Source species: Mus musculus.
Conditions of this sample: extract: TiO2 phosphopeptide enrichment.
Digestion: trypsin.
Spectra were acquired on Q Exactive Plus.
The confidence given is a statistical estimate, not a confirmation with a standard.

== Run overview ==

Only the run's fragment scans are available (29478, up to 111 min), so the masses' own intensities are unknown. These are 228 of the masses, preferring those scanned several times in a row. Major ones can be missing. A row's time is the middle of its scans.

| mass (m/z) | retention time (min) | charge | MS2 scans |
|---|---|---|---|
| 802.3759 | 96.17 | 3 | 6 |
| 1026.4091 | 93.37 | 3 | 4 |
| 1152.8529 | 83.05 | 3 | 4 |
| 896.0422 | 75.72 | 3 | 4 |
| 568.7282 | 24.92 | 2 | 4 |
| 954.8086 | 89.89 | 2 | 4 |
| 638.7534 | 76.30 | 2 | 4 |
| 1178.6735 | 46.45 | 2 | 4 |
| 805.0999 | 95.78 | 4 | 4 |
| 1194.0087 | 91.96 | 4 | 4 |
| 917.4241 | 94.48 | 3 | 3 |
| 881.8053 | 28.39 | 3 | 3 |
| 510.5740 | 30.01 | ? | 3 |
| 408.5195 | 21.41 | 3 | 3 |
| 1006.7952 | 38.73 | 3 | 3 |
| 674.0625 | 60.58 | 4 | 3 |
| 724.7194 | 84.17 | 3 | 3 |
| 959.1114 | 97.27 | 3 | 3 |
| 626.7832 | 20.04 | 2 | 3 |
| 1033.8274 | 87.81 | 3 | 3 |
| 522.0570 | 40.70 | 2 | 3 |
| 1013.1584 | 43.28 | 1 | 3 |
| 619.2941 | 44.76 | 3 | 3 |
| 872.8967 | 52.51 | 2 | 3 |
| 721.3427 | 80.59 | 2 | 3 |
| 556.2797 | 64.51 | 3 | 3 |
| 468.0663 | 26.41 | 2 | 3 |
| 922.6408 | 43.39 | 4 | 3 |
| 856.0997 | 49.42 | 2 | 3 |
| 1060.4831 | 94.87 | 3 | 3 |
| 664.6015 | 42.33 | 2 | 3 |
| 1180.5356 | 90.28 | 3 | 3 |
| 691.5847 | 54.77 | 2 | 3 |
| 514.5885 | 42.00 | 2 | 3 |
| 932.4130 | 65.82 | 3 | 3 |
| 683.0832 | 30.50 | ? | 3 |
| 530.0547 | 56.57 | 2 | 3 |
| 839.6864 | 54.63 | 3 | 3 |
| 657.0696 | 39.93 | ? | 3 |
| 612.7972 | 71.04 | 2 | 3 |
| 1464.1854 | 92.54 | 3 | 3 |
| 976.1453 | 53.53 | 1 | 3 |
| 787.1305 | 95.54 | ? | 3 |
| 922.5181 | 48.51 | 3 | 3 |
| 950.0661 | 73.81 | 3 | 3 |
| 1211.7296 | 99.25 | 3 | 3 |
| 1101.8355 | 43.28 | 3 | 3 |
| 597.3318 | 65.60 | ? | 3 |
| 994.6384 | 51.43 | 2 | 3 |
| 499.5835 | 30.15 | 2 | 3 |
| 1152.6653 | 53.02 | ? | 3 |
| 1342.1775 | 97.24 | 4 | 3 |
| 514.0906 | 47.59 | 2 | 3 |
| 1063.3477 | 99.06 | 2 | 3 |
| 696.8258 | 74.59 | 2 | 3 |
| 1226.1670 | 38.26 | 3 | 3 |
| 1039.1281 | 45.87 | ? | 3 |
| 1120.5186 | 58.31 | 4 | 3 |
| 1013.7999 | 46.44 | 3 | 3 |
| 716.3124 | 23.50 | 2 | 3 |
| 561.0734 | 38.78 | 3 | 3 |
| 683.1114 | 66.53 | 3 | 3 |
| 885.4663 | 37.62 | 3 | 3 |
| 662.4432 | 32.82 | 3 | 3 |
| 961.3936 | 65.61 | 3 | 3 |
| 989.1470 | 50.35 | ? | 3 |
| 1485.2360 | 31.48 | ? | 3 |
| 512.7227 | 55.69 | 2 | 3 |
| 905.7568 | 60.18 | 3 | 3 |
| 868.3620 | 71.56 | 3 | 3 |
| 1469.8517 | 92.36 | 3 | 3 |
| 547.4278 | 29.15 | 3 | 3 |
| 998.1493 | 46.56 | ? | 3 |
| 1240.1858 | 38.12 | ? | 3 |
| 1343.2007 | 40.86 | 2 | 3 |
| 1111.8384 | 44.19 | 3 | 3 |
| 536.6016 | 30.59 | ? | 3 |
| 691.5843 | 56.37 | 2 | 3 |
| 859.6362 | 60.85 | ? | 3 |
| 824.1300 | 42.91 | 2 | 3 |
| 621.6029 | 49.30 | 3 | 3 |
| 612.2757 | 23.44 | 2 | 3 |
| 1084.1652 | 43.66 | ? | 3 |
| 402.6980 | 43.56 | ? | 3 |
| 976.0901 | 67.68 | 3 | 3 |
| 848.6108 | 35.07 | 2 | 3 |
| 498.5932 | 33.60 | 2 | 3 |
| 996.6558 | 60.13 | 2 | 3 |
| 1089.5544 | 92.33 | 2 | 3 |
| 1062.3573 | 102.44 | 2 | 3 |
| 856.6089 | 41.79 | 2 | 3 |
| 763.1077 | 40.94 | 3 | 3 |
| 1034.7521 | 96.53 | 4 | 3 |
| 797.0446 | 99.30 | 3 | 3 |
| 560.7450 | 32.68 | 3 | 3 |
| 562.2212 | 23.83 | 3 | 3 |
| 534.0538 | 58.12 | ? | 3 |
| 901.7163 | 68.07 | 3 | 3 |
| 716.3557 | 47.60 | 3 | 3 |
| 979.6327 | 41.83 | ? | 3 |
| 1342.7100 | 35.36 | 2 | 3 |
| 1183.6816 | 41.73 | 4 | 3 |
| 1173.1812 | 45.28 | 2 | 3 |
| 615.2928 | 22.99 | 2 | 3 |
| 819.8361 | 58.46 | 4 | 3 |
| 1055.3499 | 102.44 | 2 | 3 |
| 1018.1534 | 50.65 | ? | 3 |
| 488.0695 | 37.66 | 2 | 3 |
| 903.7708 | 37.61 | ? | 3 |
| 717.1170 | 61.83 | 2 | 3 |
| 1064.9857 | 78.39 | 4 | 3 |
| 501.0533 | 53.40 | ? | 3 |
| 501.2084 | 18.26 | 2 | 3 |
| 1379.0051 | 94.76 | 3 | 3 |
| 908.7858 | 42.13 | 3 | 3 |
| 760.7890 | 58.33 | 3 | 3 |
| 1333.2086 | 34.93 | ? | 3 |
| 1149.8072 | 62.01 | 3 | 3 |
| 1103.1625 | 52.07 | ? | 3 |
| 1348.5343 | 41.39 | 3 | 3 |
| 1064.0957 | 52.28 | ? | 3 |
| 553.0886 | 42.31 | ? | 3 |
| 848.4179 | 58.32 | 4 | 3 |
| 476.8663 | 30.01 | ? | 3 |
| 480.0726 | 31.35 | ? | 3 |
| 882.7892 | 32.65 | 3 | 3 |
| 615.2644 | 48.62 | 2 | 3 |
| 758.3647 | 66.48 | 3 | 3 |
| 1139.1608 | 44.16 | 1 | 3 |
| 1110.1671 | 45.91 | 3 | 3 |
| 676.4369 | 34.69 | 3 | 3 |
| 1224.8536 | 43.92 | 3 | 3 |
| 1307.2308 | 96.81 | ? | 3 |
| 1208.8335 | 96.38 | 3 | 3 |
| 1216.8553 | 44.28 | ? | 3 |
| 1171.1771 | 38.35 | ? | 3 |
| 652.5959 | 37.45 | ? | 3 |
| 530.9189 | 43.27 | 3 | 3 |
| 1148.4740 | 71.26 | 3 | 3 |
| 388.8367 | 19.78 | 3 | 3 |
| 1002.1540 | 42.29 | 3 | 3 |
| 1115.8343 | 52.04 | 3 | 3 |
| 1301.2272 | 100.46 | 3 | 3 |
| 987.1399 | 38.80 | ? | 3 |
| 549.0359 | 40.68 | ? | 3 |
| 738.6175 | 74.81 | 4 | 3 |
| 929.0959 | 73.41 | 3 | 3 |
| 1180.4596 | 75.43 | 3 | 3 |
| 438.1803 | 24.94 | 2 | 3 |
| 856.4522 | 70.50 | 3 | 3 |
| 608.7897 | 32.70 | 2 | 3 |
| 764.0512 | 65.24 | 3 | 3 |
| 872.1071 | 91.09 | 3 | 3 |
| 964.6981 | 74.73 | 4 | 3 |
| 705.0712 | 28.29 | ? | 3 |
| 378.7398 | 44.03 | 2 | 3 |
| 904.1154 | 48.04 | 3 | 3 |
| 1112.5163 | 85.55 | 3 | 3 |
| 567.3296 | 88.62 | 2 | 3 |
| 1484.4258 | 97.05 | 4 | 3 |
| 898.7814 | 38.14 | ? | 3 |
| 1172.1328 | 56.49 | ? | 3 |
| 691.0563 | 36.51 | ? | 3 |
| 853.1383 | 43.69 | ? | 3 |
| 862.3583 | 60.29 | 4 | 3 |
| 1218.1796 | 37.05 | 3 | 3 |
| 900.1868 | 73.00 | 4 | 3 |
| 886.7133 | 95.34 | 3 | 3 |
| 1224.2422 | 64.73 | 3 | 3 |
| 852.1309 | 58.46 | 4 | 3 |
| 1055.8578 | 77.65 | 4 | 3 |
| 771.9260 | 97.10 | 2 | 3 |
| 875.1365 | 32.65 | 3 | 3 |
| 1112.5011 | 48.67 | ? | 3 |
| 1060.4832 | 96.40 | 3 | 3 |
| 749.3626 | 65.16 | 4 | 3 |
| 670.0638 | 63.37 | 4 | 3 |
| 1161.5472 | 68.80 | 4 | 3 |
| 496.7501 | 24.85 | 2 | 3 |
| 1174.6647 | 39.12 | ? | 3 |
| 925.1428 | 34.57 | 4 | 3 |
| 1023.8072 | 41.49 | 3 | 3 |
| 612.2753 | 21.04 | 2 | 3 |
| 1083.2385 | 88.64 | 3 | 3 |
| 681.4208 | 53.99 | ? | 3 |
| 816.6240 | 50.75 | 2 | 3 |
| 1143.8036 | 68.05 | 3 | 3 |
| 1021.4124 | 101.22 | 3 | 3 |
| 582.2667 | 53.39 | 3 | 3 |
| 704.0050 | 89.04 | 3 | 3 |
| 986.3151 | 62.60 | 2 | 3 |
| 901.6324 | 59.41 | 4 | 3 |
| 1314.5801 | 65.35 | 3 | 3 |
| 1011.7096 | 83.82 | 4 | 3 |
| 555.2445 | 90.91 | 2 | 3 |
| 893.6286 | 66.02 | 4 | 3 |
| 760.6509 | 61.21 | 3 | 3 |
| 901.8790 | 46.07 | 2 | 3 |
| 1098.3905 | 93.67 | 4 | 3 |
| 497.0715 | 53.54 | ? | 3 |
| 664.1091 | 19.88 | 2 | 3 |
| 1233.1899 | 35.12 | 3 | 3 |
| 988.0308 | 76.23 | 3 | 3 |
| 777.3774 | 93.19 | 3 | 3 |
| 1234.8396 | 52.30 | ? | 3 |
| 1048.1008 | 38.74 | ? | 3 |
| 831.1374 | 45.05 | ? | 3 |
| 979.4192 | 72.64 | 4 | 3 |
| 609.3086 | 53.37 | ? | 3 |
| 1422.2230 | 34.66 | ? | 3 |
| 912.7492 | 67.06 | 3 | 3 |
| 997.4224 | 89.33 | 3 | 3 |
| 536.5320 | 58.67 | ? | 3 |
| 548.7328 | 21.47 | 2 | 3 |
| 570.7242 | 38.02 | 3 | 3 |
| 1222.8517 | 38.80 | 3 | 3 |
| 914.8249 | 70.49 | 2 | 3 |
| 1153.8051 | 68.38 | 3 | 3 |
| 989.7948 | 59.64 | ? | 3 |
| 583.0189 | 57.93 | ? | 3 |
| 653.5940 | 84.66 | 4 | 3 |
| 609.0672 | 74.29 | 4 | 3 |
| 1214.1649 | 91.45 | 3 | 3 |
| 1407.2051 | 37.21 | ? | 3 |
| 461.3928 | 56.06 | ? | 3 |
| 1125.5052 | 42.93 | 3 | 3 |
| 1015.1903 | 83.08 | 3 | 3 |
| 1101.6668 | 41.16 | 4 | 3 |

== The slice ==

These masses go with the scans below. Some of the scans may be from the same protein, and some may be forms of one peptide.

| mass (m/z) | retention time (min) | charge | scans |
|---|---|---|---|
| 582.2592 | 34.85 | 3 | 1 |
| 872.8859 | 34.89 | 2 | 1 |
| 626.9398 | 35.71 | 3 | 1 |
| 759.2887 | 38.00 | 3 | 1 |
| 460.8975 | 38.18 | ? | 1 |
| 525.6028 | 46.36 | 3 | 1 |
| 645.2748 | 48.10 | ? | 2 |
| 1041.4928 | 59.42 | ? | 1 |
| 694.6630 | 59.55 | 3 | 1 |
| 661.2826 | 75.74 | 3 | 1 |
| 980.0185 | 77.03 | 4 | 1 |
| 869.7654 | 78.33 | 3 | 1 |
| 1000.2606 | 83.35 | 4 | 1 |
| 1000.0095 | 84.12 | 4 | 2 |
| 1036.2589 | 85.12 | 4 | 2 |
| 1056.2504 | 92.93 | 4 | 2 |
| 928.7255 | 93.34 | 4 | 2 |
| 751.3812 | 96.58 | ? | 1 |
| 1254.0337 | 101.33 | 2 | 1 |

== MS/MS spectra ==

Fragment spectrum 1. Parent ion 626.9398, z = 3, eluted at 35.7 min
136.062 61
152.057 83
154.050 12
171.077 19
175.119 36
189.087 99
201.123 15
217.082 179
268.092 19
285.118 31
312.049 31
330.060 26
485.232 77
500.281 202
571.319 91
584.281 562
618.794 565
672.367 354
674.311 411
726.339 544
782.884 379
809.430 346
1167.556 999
Labelled peaks: 175.119 -> y1 | 500.281 -> y4 | 571.319 -> y5 | 672.367 -> y6 | 809.430 -> y7 | 485.232 -> y8 2+ | 1167.556 -> y10 | 584.281 -> y10 2+ | 217.082 -> b2 | 618.794 -> y11-H3PO4 2+ | 726.339 -> y13-H3PO4 2+ | 782.884 -> y14-H3PO4 2+ | 189.087 -> a2 | 201.123 -> int(IS)
First choice: SEISQS(ph)PTC(cam)HTAPVER (probable)
From: Zinc finger FYVE domain-containing protein 16 (Zfyve16, Q80U44)

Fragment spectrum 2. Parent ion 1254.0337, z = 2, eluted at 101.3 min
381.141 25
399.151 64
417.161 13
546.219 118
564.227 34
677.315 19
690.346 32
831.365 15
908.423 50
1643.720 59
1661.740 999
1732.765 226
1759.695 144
Labelled peaks: 690.346 -> y6 | 908.423 -> y8 | 1759.695 -> y15 | 417.161 -> b4 | 564.227 -> b5 | 677.315 -> b6 | 1661.740 -> y15-H3PO4 | 831.365 -> y15-H3PO4 2+ | 1732.765 -> y16-H3PO4 | 399.151 -> b4-H2O | 546.219 -> b5-H2O
First choice: (ac)-ADSTFLAPELS(ph)DTESMGEETVR (uncertain) / (ac)-ADSTFLAPELSDT(ph)ESMGEETVR (outside chance) / (ac)-ADSTFLAPELSDTES(ph)MGEETVR (outside chance)
The peaks do not settle the modification site.
From: PIH1 domain-containing protein 1 (Pih1d1, Q9CQJ2)

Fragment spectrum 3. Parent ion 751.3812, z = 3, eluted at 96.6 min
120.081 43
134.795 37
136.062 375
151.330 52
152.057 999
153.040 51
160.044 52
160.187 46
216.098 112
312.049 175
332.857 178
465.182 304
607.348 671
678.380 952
Labelled peaks: 607.348 -> y5 | 678.380 -> y6 | 216.098 -> b2 | 120.081 -> imm. F
First choice: SQDAEVGDGTTSVTLLAAEFLK (uncertain)
From: T-complex protein 1 subunit eta (Cct7, P80313), if the peptide is right

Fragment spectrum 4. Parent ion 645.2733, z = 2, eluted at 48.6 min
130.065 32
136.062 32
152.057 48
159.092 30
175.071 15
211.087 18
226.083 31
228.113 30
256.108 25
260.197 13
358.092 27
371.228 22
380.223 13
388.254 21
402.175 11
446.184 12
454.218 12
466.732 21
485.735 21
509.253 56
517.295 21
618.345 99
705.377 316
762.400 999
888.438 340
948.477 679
Labelled peaks: 260.197 -> y2 | 388.254 -> y3 | 517.295 -> y4 | 618.345 -> y5 | 705.377 -> y6 | 762.400 -> y7 | 948.477 -> y8 | 175.071 -> b2 | 371.228 -> y3-NH3 | 509.253 -> y9-H3PO4 2+ | 159.092 -> imm. W
First choice: SSS(ph)WGSTEQLK (probable)
From: Protein FAM117B (Fam117b, Q3U3E2)

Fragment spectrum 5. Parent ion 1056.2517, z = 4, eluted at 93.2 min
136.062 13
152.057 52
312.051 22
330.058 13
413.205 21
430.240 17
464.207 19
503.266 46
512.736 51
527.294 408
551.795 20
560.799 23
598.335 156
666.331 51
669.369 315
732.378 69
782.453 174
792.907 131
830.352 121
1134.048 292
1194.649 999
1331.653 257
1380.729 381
Labelled peaks: 430.240 -> y4 | 527.294 -> y5 | 598.335 -> y6 | 669.369 -> y7 | 782.453 -> y8 | 1194.649 -> y12 | 1380.729 -> y13 | 1134.048 -> y21 2+ | 830.352 -> b7 | 464.207 -> b8 2+ | 512.736 -> b9 2+ | 1331.653 -> b12 | 666.331 -> b12 2+ | 732.378 -> b7-H3PO4 | 560.799 -> b11-H3PO4 2+ | 792.907 -> b15-H2O 2+ | 413.205 -> int(PSEV)
First choice: S(ph)SPPRPQPPPPLLGTVSS(ph)PS(ph)SSPTHLWPSEVIAAPPSAR (outside chance) / S(ph)SPPRPQPPPPLLGT(ph)VSSPSSS(ph)PTHLWPSEVIAAPPSAR (outside chance) / SS(ph)PPRPQPPPPLLGT(ph)VSSPS(ph)SSPTHLWPSEVIAAPPSAR (outside chance) / S(ph)SPPRPQPPPPLLGTVSSPS(ph)SS(ph)PTHLWPSEVIAAPPSAR (outside chance)
The peaks do not settle the modification site.
From: Protein FAM117B (Fam117b, Q3U3E2), if the peptide is right

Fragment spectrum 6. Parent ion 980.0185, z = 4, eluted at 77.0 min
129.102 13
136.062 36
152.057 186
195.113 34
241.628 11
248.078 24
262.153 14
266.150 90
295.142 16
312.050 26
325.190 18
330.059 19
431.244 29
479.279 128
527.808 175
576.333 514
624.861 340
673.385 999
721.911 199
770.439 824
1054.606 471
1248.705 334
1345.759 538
Labelled peaks: 262.153 -> y2 | 479.279 -> y9 2+ | 1054.606 -> y10 | 527.808 -> y10 2+ | 576.333 -> y11 2+ | 1248.705 -> y12 | 624.861 -> y12 2+ | 1345.759 -> y13 | 673.385 -> y13 2+ | 721.911 -> y14 2+ | 770.439 -> y15 2+ | 325.190 -> y6-NH3 2+ | 195.113 -> int(PP) | 266.150 -> int(PAP)
First choice: ERAPTGAPS(ph)PGPPSPGPVVLPAPPAPPPPPPPPPPLPPSR (outside chance) / ERAPTGAPSPGPPS(ph)PGPVVLPAPPAPPPPPPPPPPLPPSR (outside chance)
The peaks do not settle the modification site.
From: Widely-interspaced zinc finger motifs (Wiz, F6ZBR8), if the peptide is right

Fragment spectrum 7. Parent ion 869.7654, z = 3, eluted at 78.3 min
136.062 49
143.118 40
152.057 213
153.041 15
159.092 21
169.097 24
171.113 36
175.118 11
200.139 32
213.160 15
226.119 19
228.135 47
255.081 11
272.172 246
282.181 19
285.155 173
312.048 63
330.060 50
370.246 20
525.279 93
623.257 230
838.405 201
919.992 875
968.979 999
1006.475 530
Labelled peaks: 175.118 -> y1 | 272.172 -> y2 | 623.257 -> y5 | 1006.475 -> y9 | 968.979 -> y19 2+ | 171.113 -> b2 | 285.155 -> b3 | 525.279 -> y5-H3PO4 | 919.992 -> y19-H3PO4 2+ | 143.118 -> a2 | 169.097 -> int(PA) | 200.139 -> int(LN-CO) | 228.135 -> int(LN) | 282.181 -> int(PAL)
First choice: GLNLDGTPALSTLGGFSPASKPSS(ph)PR (favoured) / GLNLDGTPALSTLGGFSPASKPS(ph)SPR (outside chance)
The peaks do not settle the modification site.
From: Cyclin-L1 (Ccnl1, Q52KE7)

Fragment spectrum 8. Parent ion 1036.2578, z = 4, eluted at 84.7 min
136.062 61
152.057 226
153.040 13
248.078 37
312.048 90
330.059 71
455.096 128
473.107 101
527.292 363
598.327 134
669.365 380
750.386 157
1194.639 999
Labelled peaks: none made
First choice: none found

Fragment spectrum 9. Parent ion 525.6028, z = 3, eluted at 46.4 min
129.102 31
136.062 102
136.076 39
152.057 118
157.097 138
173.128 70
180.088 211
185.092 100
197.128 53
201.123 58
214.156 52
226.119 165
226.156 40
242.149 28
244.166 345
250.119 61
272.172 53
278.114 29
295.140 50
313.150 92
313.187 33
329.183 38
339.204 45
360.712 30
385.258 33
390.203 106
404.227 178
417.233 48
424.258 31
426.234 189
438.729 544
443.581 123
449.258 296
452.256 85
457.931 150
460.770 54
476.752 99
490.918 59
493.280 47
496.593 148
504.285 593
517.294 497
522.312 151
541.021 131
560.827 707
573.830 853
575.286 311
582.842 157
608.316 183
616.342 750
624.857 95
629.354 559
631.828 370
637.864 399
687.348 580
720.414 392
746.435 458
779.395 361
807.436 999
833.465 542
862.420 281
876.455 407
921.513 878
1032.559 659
Labelled peaks: 244.166 -> y2 | 862.420 -> y7 | 575.286 -> y10 2+ | 631.828 -> y11 2+ | 496.593 -> y13 3+ | 185.092 -> b2 | 313.150 -> b3 | 426.234 -> b4 | 129.102 -> y1-H2O | 226.156 -> y2-H2O | 313.187 -> y3-H3PO4 | 582.842 -> y11-H3PO4 2+ | 687.348 -> y12-NH3 2+ | 295.140 -> b3-H2O | 157.097 -> a2
First choice: SPQLSLSPRPTS(ph)PK (probable)
From: Widely-interspaced zinc finger motifs (Wiz, F6ZBR8)

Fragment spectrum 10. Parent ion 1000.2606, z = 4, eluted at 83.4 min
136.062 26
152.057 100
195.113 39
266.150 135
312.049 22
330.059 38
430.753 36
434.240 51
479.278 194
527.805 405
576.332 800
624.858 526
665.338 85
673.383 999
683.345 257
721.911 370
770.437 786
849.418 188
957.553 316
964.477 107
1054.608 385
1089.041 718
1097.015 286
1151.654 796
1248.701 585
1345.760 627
Labelled peaks: 430.753 -> y8 2+ | 957.553 -> y9 | 479.278 -> y9 2+ | 1054.608 -> y10 | 527.805 -> y10 2+ | 1151.654 -> y11 | 576.332 -> y11 2+ | 1248.701 -> y12 | 624.858 -> y12 2+ | 1345.760 -> y13 | 673.383 -> y13 2+ | 721.911 -> y14 2+ | 770.437 -> y15 2+ | 683.345 -> b7 | 1097.015 -> b22 2+ | 665.338 -> b7-H2O | 849.418 -> b9-H3PO4 | 195.113 -> int(PP) | 266.150 -> int(PAP) | 434.240 -> int(PAPPA)
First choice: ERAPTGAPS(ph)PGPPS(ph)PGPVVLPAPPAPPPPPPPPPPLPPSR as its M+1 isotope (probable)
From: Widely-interspaced zinc finger motifs (Wiz, F6ZBR8)

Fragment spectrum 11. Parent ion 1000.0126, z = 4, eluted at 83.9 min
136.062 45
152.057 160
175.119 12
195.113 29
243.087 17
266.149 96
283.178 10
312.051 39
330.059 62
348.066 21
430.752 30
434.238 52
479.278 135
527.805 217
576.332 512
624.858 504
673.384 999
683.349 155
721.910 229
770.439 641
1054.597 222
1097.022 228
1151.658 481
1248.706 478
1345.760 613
Labelled peaks: 175.119 -> y1 | 430.752 -> y8 2+ | 479.278 -> y9 2+ | 1054.597 -> y10 | 527.805 -> y10 2+ | 1151.658 -> y11 | 576.332 -> y11 2+ | 1248.706 -> y12 | 624.858 -> y12 2+ | 1345.760 -> y13 | 673.384 -> y13 2+ | 721.910 -> y14 2+ | 770.439 -> y15 2+ | 683.349 -> b7 | 1097.022 -> b22 2+ | 195.113 -> int(PP) | 266.149 -> int(PAP) | 434.238 -> int(PAPPA)
First choice: ERAPTGAPS(ph)PGPPS(ph)PGPVVLPAPPAPPPPPPPPPPLPPSR (probable)
From: Widely-interspaced zinc finger motifs (Wiz, F6ZBR8)

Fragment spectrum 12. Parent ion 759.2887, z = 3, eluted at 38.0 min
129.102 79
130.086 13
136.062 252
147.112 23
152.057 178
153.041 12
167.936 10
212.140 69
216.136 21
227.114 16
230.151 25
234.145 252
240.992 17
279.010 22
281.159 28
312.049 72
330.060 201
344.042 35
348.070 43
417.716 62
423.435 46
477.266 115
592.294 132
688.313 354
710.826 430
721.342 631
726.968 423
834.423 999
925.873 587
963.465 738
Labelled peaks: 147.112 -> y1 | 234.145 -> y2 | 477.266 -> y4 | 592.294 -> y5 | 721.342 -> y6 | 834.423 -> y7 | 417.716 -> y7 2+ | 963.465 -> y8 | 230.151 -> b2 | 129.102 -> y1-H2O | 130.086 -> y1-NH3 | 216.136 -> y2-H2O | 212.140 -> b2-H2O
First choice: KTS(ph)FDENDS(ph)EELEDKDSK (favoured) / KT(ph)S(ph)FDENDSEELEDKDSK (outside chance) / KT(ph)SFDENDS(ph)EELEDKDSK (outside chance)
The peaks do not settle the modification site.
From: Eukaryotic translation initiation factor 5B (Eif5b, Q05D44)

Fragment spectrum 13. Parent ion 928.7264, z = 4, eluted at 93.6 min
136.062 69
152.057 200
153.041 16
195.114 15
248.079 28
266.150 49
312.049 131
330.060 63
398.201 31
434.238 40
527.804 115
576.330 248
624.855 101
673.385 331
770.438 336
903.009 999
Against scan 11, this peptide measures about 285.14 Da lighter. Recurring here: that scan's y10 2+, y11 2+, y12 2+, y13 2+ and y15 2+. Moved by the same mass: that scan's b7 to 398.201 (b5 here).
Labelled peaks: 527.804 -> y10 2+ | 576.330 -> y11 2+ | 624.855 -> y12 2+ | 673.385 -> y13 2+ | 770.438 -> y15 2+ | 903.009 -> y18 2+ | 398.201 -> b5 | 195.114 -> int(PP) | 266.150 -> int(PAP) | 434.238 -> int(PAPPA)
First choice: APTGAPS(ph)PGPPS(ph)PGPVVLPAPPAPPPPPPPPPPLPPSR (uncertain)
From: Widely-interspaced zinc finger motifs (Wiz, F6ZBR8), if the peptide is right

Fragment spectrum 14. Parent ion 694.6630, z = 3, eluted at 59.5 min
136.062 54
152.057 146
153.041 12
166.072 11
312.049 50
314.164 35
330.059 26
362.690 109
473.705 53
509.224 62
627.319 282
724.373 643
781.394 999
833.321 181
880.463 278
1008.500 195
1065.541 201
Labelled peaks: 627.319 -> y7 | 314.164 -> y7 2+ | 724.373 -> y8 | 362.690 -> y8 2+ | 781.394 -> y9 | 880.463 -> y10 | 1065.541 -> y13 | 833.321 -> b9
First choice: NGS(ph)PTPAGALAGGAVGPPGGPGSR (uncertain) / NGSPT(ph)PAGALAGGAVGPPGGPGSR (outside chance)
The peaks do not settle the modification site.
From: Protein FAM117B (Fam117b, Q3U3E2)

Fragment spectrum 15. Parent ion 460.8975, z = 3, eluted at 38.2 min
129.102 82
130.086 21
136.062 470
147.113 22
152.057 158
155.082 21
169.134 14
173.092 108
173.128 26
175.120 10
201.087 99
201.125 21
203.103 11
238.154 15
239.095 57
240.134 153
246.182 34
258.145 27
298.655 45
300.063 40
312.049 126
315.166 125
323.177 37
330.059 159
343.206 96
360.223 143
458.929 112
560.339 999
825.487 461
Labelled peaks: 147.113 -> y1 | 246.182 -> y2 | 360.223 -> y3 | 560.339 -> y5 | 201.087 -> b2 | 129.102 -> y1-H2O | 130.086 -> y1-NH3 | 825.487 -> y8-H3PO4 | 173.092 -> a2 | 173.128 -> int(SI-CO) | 201.125 -> int(SI) | 240.134 -> int(EK-H2O) | 258.145 -> int(EK) | 315.166 -> int(SIN)
First choice: AEEKS(ph)PVSINVK (secure)
From: Cyclin-L1 (Ccnl1, Q52KE7)

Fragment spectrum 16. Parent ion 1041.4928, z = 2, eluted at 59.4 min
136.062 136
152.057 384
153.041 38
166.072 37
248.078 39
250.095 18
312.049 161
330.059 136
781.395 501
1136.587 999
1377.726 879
Labelled peaks: 781.395 -> y9 | 1136.587 -> y14 | 1377.726 -> y17
First choice: NGS(ph)PTPAGALAGGAVGPPGGPGSR (outside chance) / NGSPT(ph)PAGALAGGAVGPPGGPGSR (outside chance)
The peaks do not settle the modification site.
From: Protein FAM117B (Fam117b, Q3U3E2), if the peptide is right

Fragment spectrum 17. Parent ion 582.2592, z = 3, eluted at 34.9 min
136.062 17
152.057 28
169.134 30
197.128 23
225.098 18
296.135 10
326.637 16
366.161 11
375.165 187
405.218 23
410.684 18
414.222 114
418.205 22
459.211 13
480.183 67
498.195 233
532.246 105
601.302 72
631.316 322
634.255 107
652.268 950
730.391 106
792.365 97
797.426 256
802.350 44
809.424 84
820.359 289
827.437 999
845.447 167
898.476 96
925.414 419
Labelled peaks: 925.414 -> y8 | 225.098 -> b2 | 296.135 -> b3 | 498.195 -> b5 | 652.268 -> b7 | 326.637 -> b7 2+ | 375.165 -> b8 2+ | 820.359 -> b9 | 410.684 -> b9 2+ | 459.211 -> b10 2+ | 418.205 -> y4-H3PO4 | 532.246 -> y5-H3PO4 | 631.316 -> y6-H3PO4 | 730.391 -> y7-H3PO4 | 827.437 -> y8-H3PO4 | 414.222 -> y8-H3PO4 2+ | 898.476 -> y9-H3PO4 | 480.183 -> b5-H2O | 634.255 -> b7-H2O | 366.161 -> b8-H2O 2+ | 802.350 -> b9-H2O | 792.365 -> a9 | 169.134 -> int(PV-CO) | 197.128 -> int(PV)
First choice: HSASDPGPAPVVNS(ph)SSR (outside chance) / HSASDPGPAPVVNSSS(ph)R (outside chance) / HSASDPGPAPVVNSS(ph)SR (outside chance)
The peaks do not settle the modification site.
From: Transport and Golgi organization protein 1 homolog (Mia3, Q8BI84)

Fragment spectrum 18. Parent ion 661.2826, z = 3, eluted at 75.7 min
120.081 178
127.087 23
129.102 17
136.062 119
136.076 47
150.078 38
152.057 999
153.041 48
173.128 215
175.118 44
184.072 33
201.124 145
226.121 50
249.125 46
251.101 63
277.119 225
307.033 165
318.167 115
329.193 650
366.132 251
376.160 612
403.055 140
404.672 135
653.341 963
Labelled peaks: 175.118 -> y1 | 329.193 -> y3 | 376.160 -> y7 2+ | 404.672 -> y8 2+ | 201.124 -> b2 | 653.341 -> y7-H3PO4 | 173.128 -> a2 | 249.125 -> int(FE-CO) | 277.119 -> int(FE) | 366.132 -> int(SDY) | 120.081 -> imm. F | 136.076 -> imm. Y
First choice: ISDYFEFAGGSGPGTS(ph)PGR (probable) / ISDYFEFAGGSGPGT(ph)SPGR (outside chance)
The peaks do not settle the modification site.
From: Isoform 2 of Serine/threonine-protein kinase tousled-like 2 (Tlk2, O55047-2)

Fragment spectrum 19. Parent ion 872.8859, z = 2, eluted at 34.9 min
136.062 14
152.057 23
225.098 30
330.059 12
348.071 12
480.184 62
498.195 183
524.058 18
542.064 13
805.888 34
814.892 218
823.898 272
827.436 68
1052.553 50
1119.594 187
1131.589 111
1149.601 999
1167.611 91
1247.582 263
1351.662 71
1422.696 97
Labelled peaks: 1247.582 -> y12 | 225.098 -> b2 | 498.195 -> b5 | 827.436 -> y8-H3PO4 | 1052.553 -> y11-H3PO4 | 1149.601 -> y12-H3PO4 | 1351.662 -> y14-H3PO4 | 1422.696 -> y15-H3PO4 | 480.184 -> b5-H2O | 823.898 -> precursor-H3PO4 2+
First choice: HSASDPGPAPVVNSS(ph)SR (outside chance) / HSASDPGPAPVVNSSS(ph)R (outside chance) / HSASDPGPAPVVNS(ph)SSR (outside chance)
The peaks do not settle the modification site.
From: Transport and Golgi organization protein 1 homolog (Mia3, Q8BI84)

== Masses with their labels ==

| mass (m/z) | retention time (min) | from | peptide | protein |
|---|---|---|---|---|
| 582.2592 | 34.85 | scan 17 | HSASDPGPAPVVNS(ph)SSR (site uncertain) | Mia3 |
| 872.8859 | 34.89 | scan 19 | HSASDPGPAPVVNSS(ph)SR (site uncertain) | Mia3 |
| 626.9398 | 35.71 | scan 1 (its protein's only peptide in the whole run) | SEISQS(ph)PTC(cam)HTAPVER | Zfyve16 (rests on one peptide) |
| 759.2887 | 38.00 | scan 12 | KTS(ph)FDENDS(ph)EELEDKDSK (site uncertain) | Eif5b |
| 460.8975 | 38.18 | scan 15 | AEEKS(ph)PVSINVK | Ccnl1 |
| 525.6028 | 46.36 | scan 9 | SPQLSLSPRPTS(ph)PK | Wiz |
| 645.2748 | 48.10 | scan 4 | SSS(ph)WGSTEQLK | Fam117b |
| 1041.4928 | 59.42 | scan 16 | NGS(ph)PTPAGALAGGAVGPPGGPGSR (only a guess) | Fam117b, if the peptide is right |
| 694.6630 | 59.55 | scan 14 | NGS(ph)PTPAGALAGGAVGPPGGPGSR (site uncertain) | Fam117b |
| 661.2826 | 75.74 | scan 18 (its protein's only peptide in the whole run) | ISDYFEFAGGSGPGTS(ph)PGR (site uncertain) | Tlk2 (rests on one peptide) |
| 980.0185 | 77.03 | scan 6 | ERAPTGAPS(ph)PGPPSPGPVVLPAPPAPPPPPPPPPPLPPSR (only a guess) | Wiz, if the peptide is right |
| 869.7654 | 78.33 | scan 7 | GLNLDGTPALSTLGGFSPASKPSS(ph)PR (site uncertain) | Ccnl1 |
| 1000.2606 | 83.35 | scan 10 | ERAPTGAPS(ph)PGPPS(ph)PGPVVLPAPPAPPPPPPPPPPLPPSR as its M+1 isotope | Wiz |
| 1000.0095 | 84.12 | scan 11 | ERAPTGAPS(ph)PGPPS(ph)PGPVVLPAPPAPPPPPPPPPPLPPSR | Wiz |
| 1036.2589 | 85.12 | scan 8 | unknown | - |
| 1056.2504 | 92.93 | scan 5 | S(ph)SPPRPQPPPPLLGTVSS(ph)PS(ph)SSPTHLWPSEVIAAPPSAR (only a guess) | Fam117b, if the peptide is right |
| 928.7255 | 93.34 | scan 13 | APTGAPS(ph)PGPPS(ph)PGPVVLPAPPAPPPPPPPPPPLPPSR (uncertain) | Wiz, if the peptide is right |
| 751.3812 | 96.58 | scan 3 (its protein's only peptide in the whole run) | SQDAEVGDGTTSVTLLAAEFLK (uncertain) | Cct7, if the peptide is right (rests on one peptide) |
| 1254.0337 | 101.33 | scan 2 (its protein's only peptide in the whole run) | (ac)-ADSTFLAPELS(ph)DTESMGEETVR (site uncertain) | Pih1d1 (rests on one peptide) |

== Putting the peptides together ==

- Scans 4 and 14: 2 peptides of Protein FAM117B (Fam117b, Q3U3E2). These scans cover residues 8-31 and 266-276 of its 584 residues. Scans 5 and 16 may belong here too.
- Scans 7 and 15: 2 peptides of Cyclin-L1 (Ccnl1, Q52KE7). These scans cover residues 325-350 and 354-365 of its 532 residues.
- Scans 9, 10 and 11: 2 peptides of Widely-interspaced zinc finger motifs (Wiz, F6ZBR8). These scans cover residues 28-67 and 284-297 of its 1059 residues. Scans 6 and 13 may belong here too.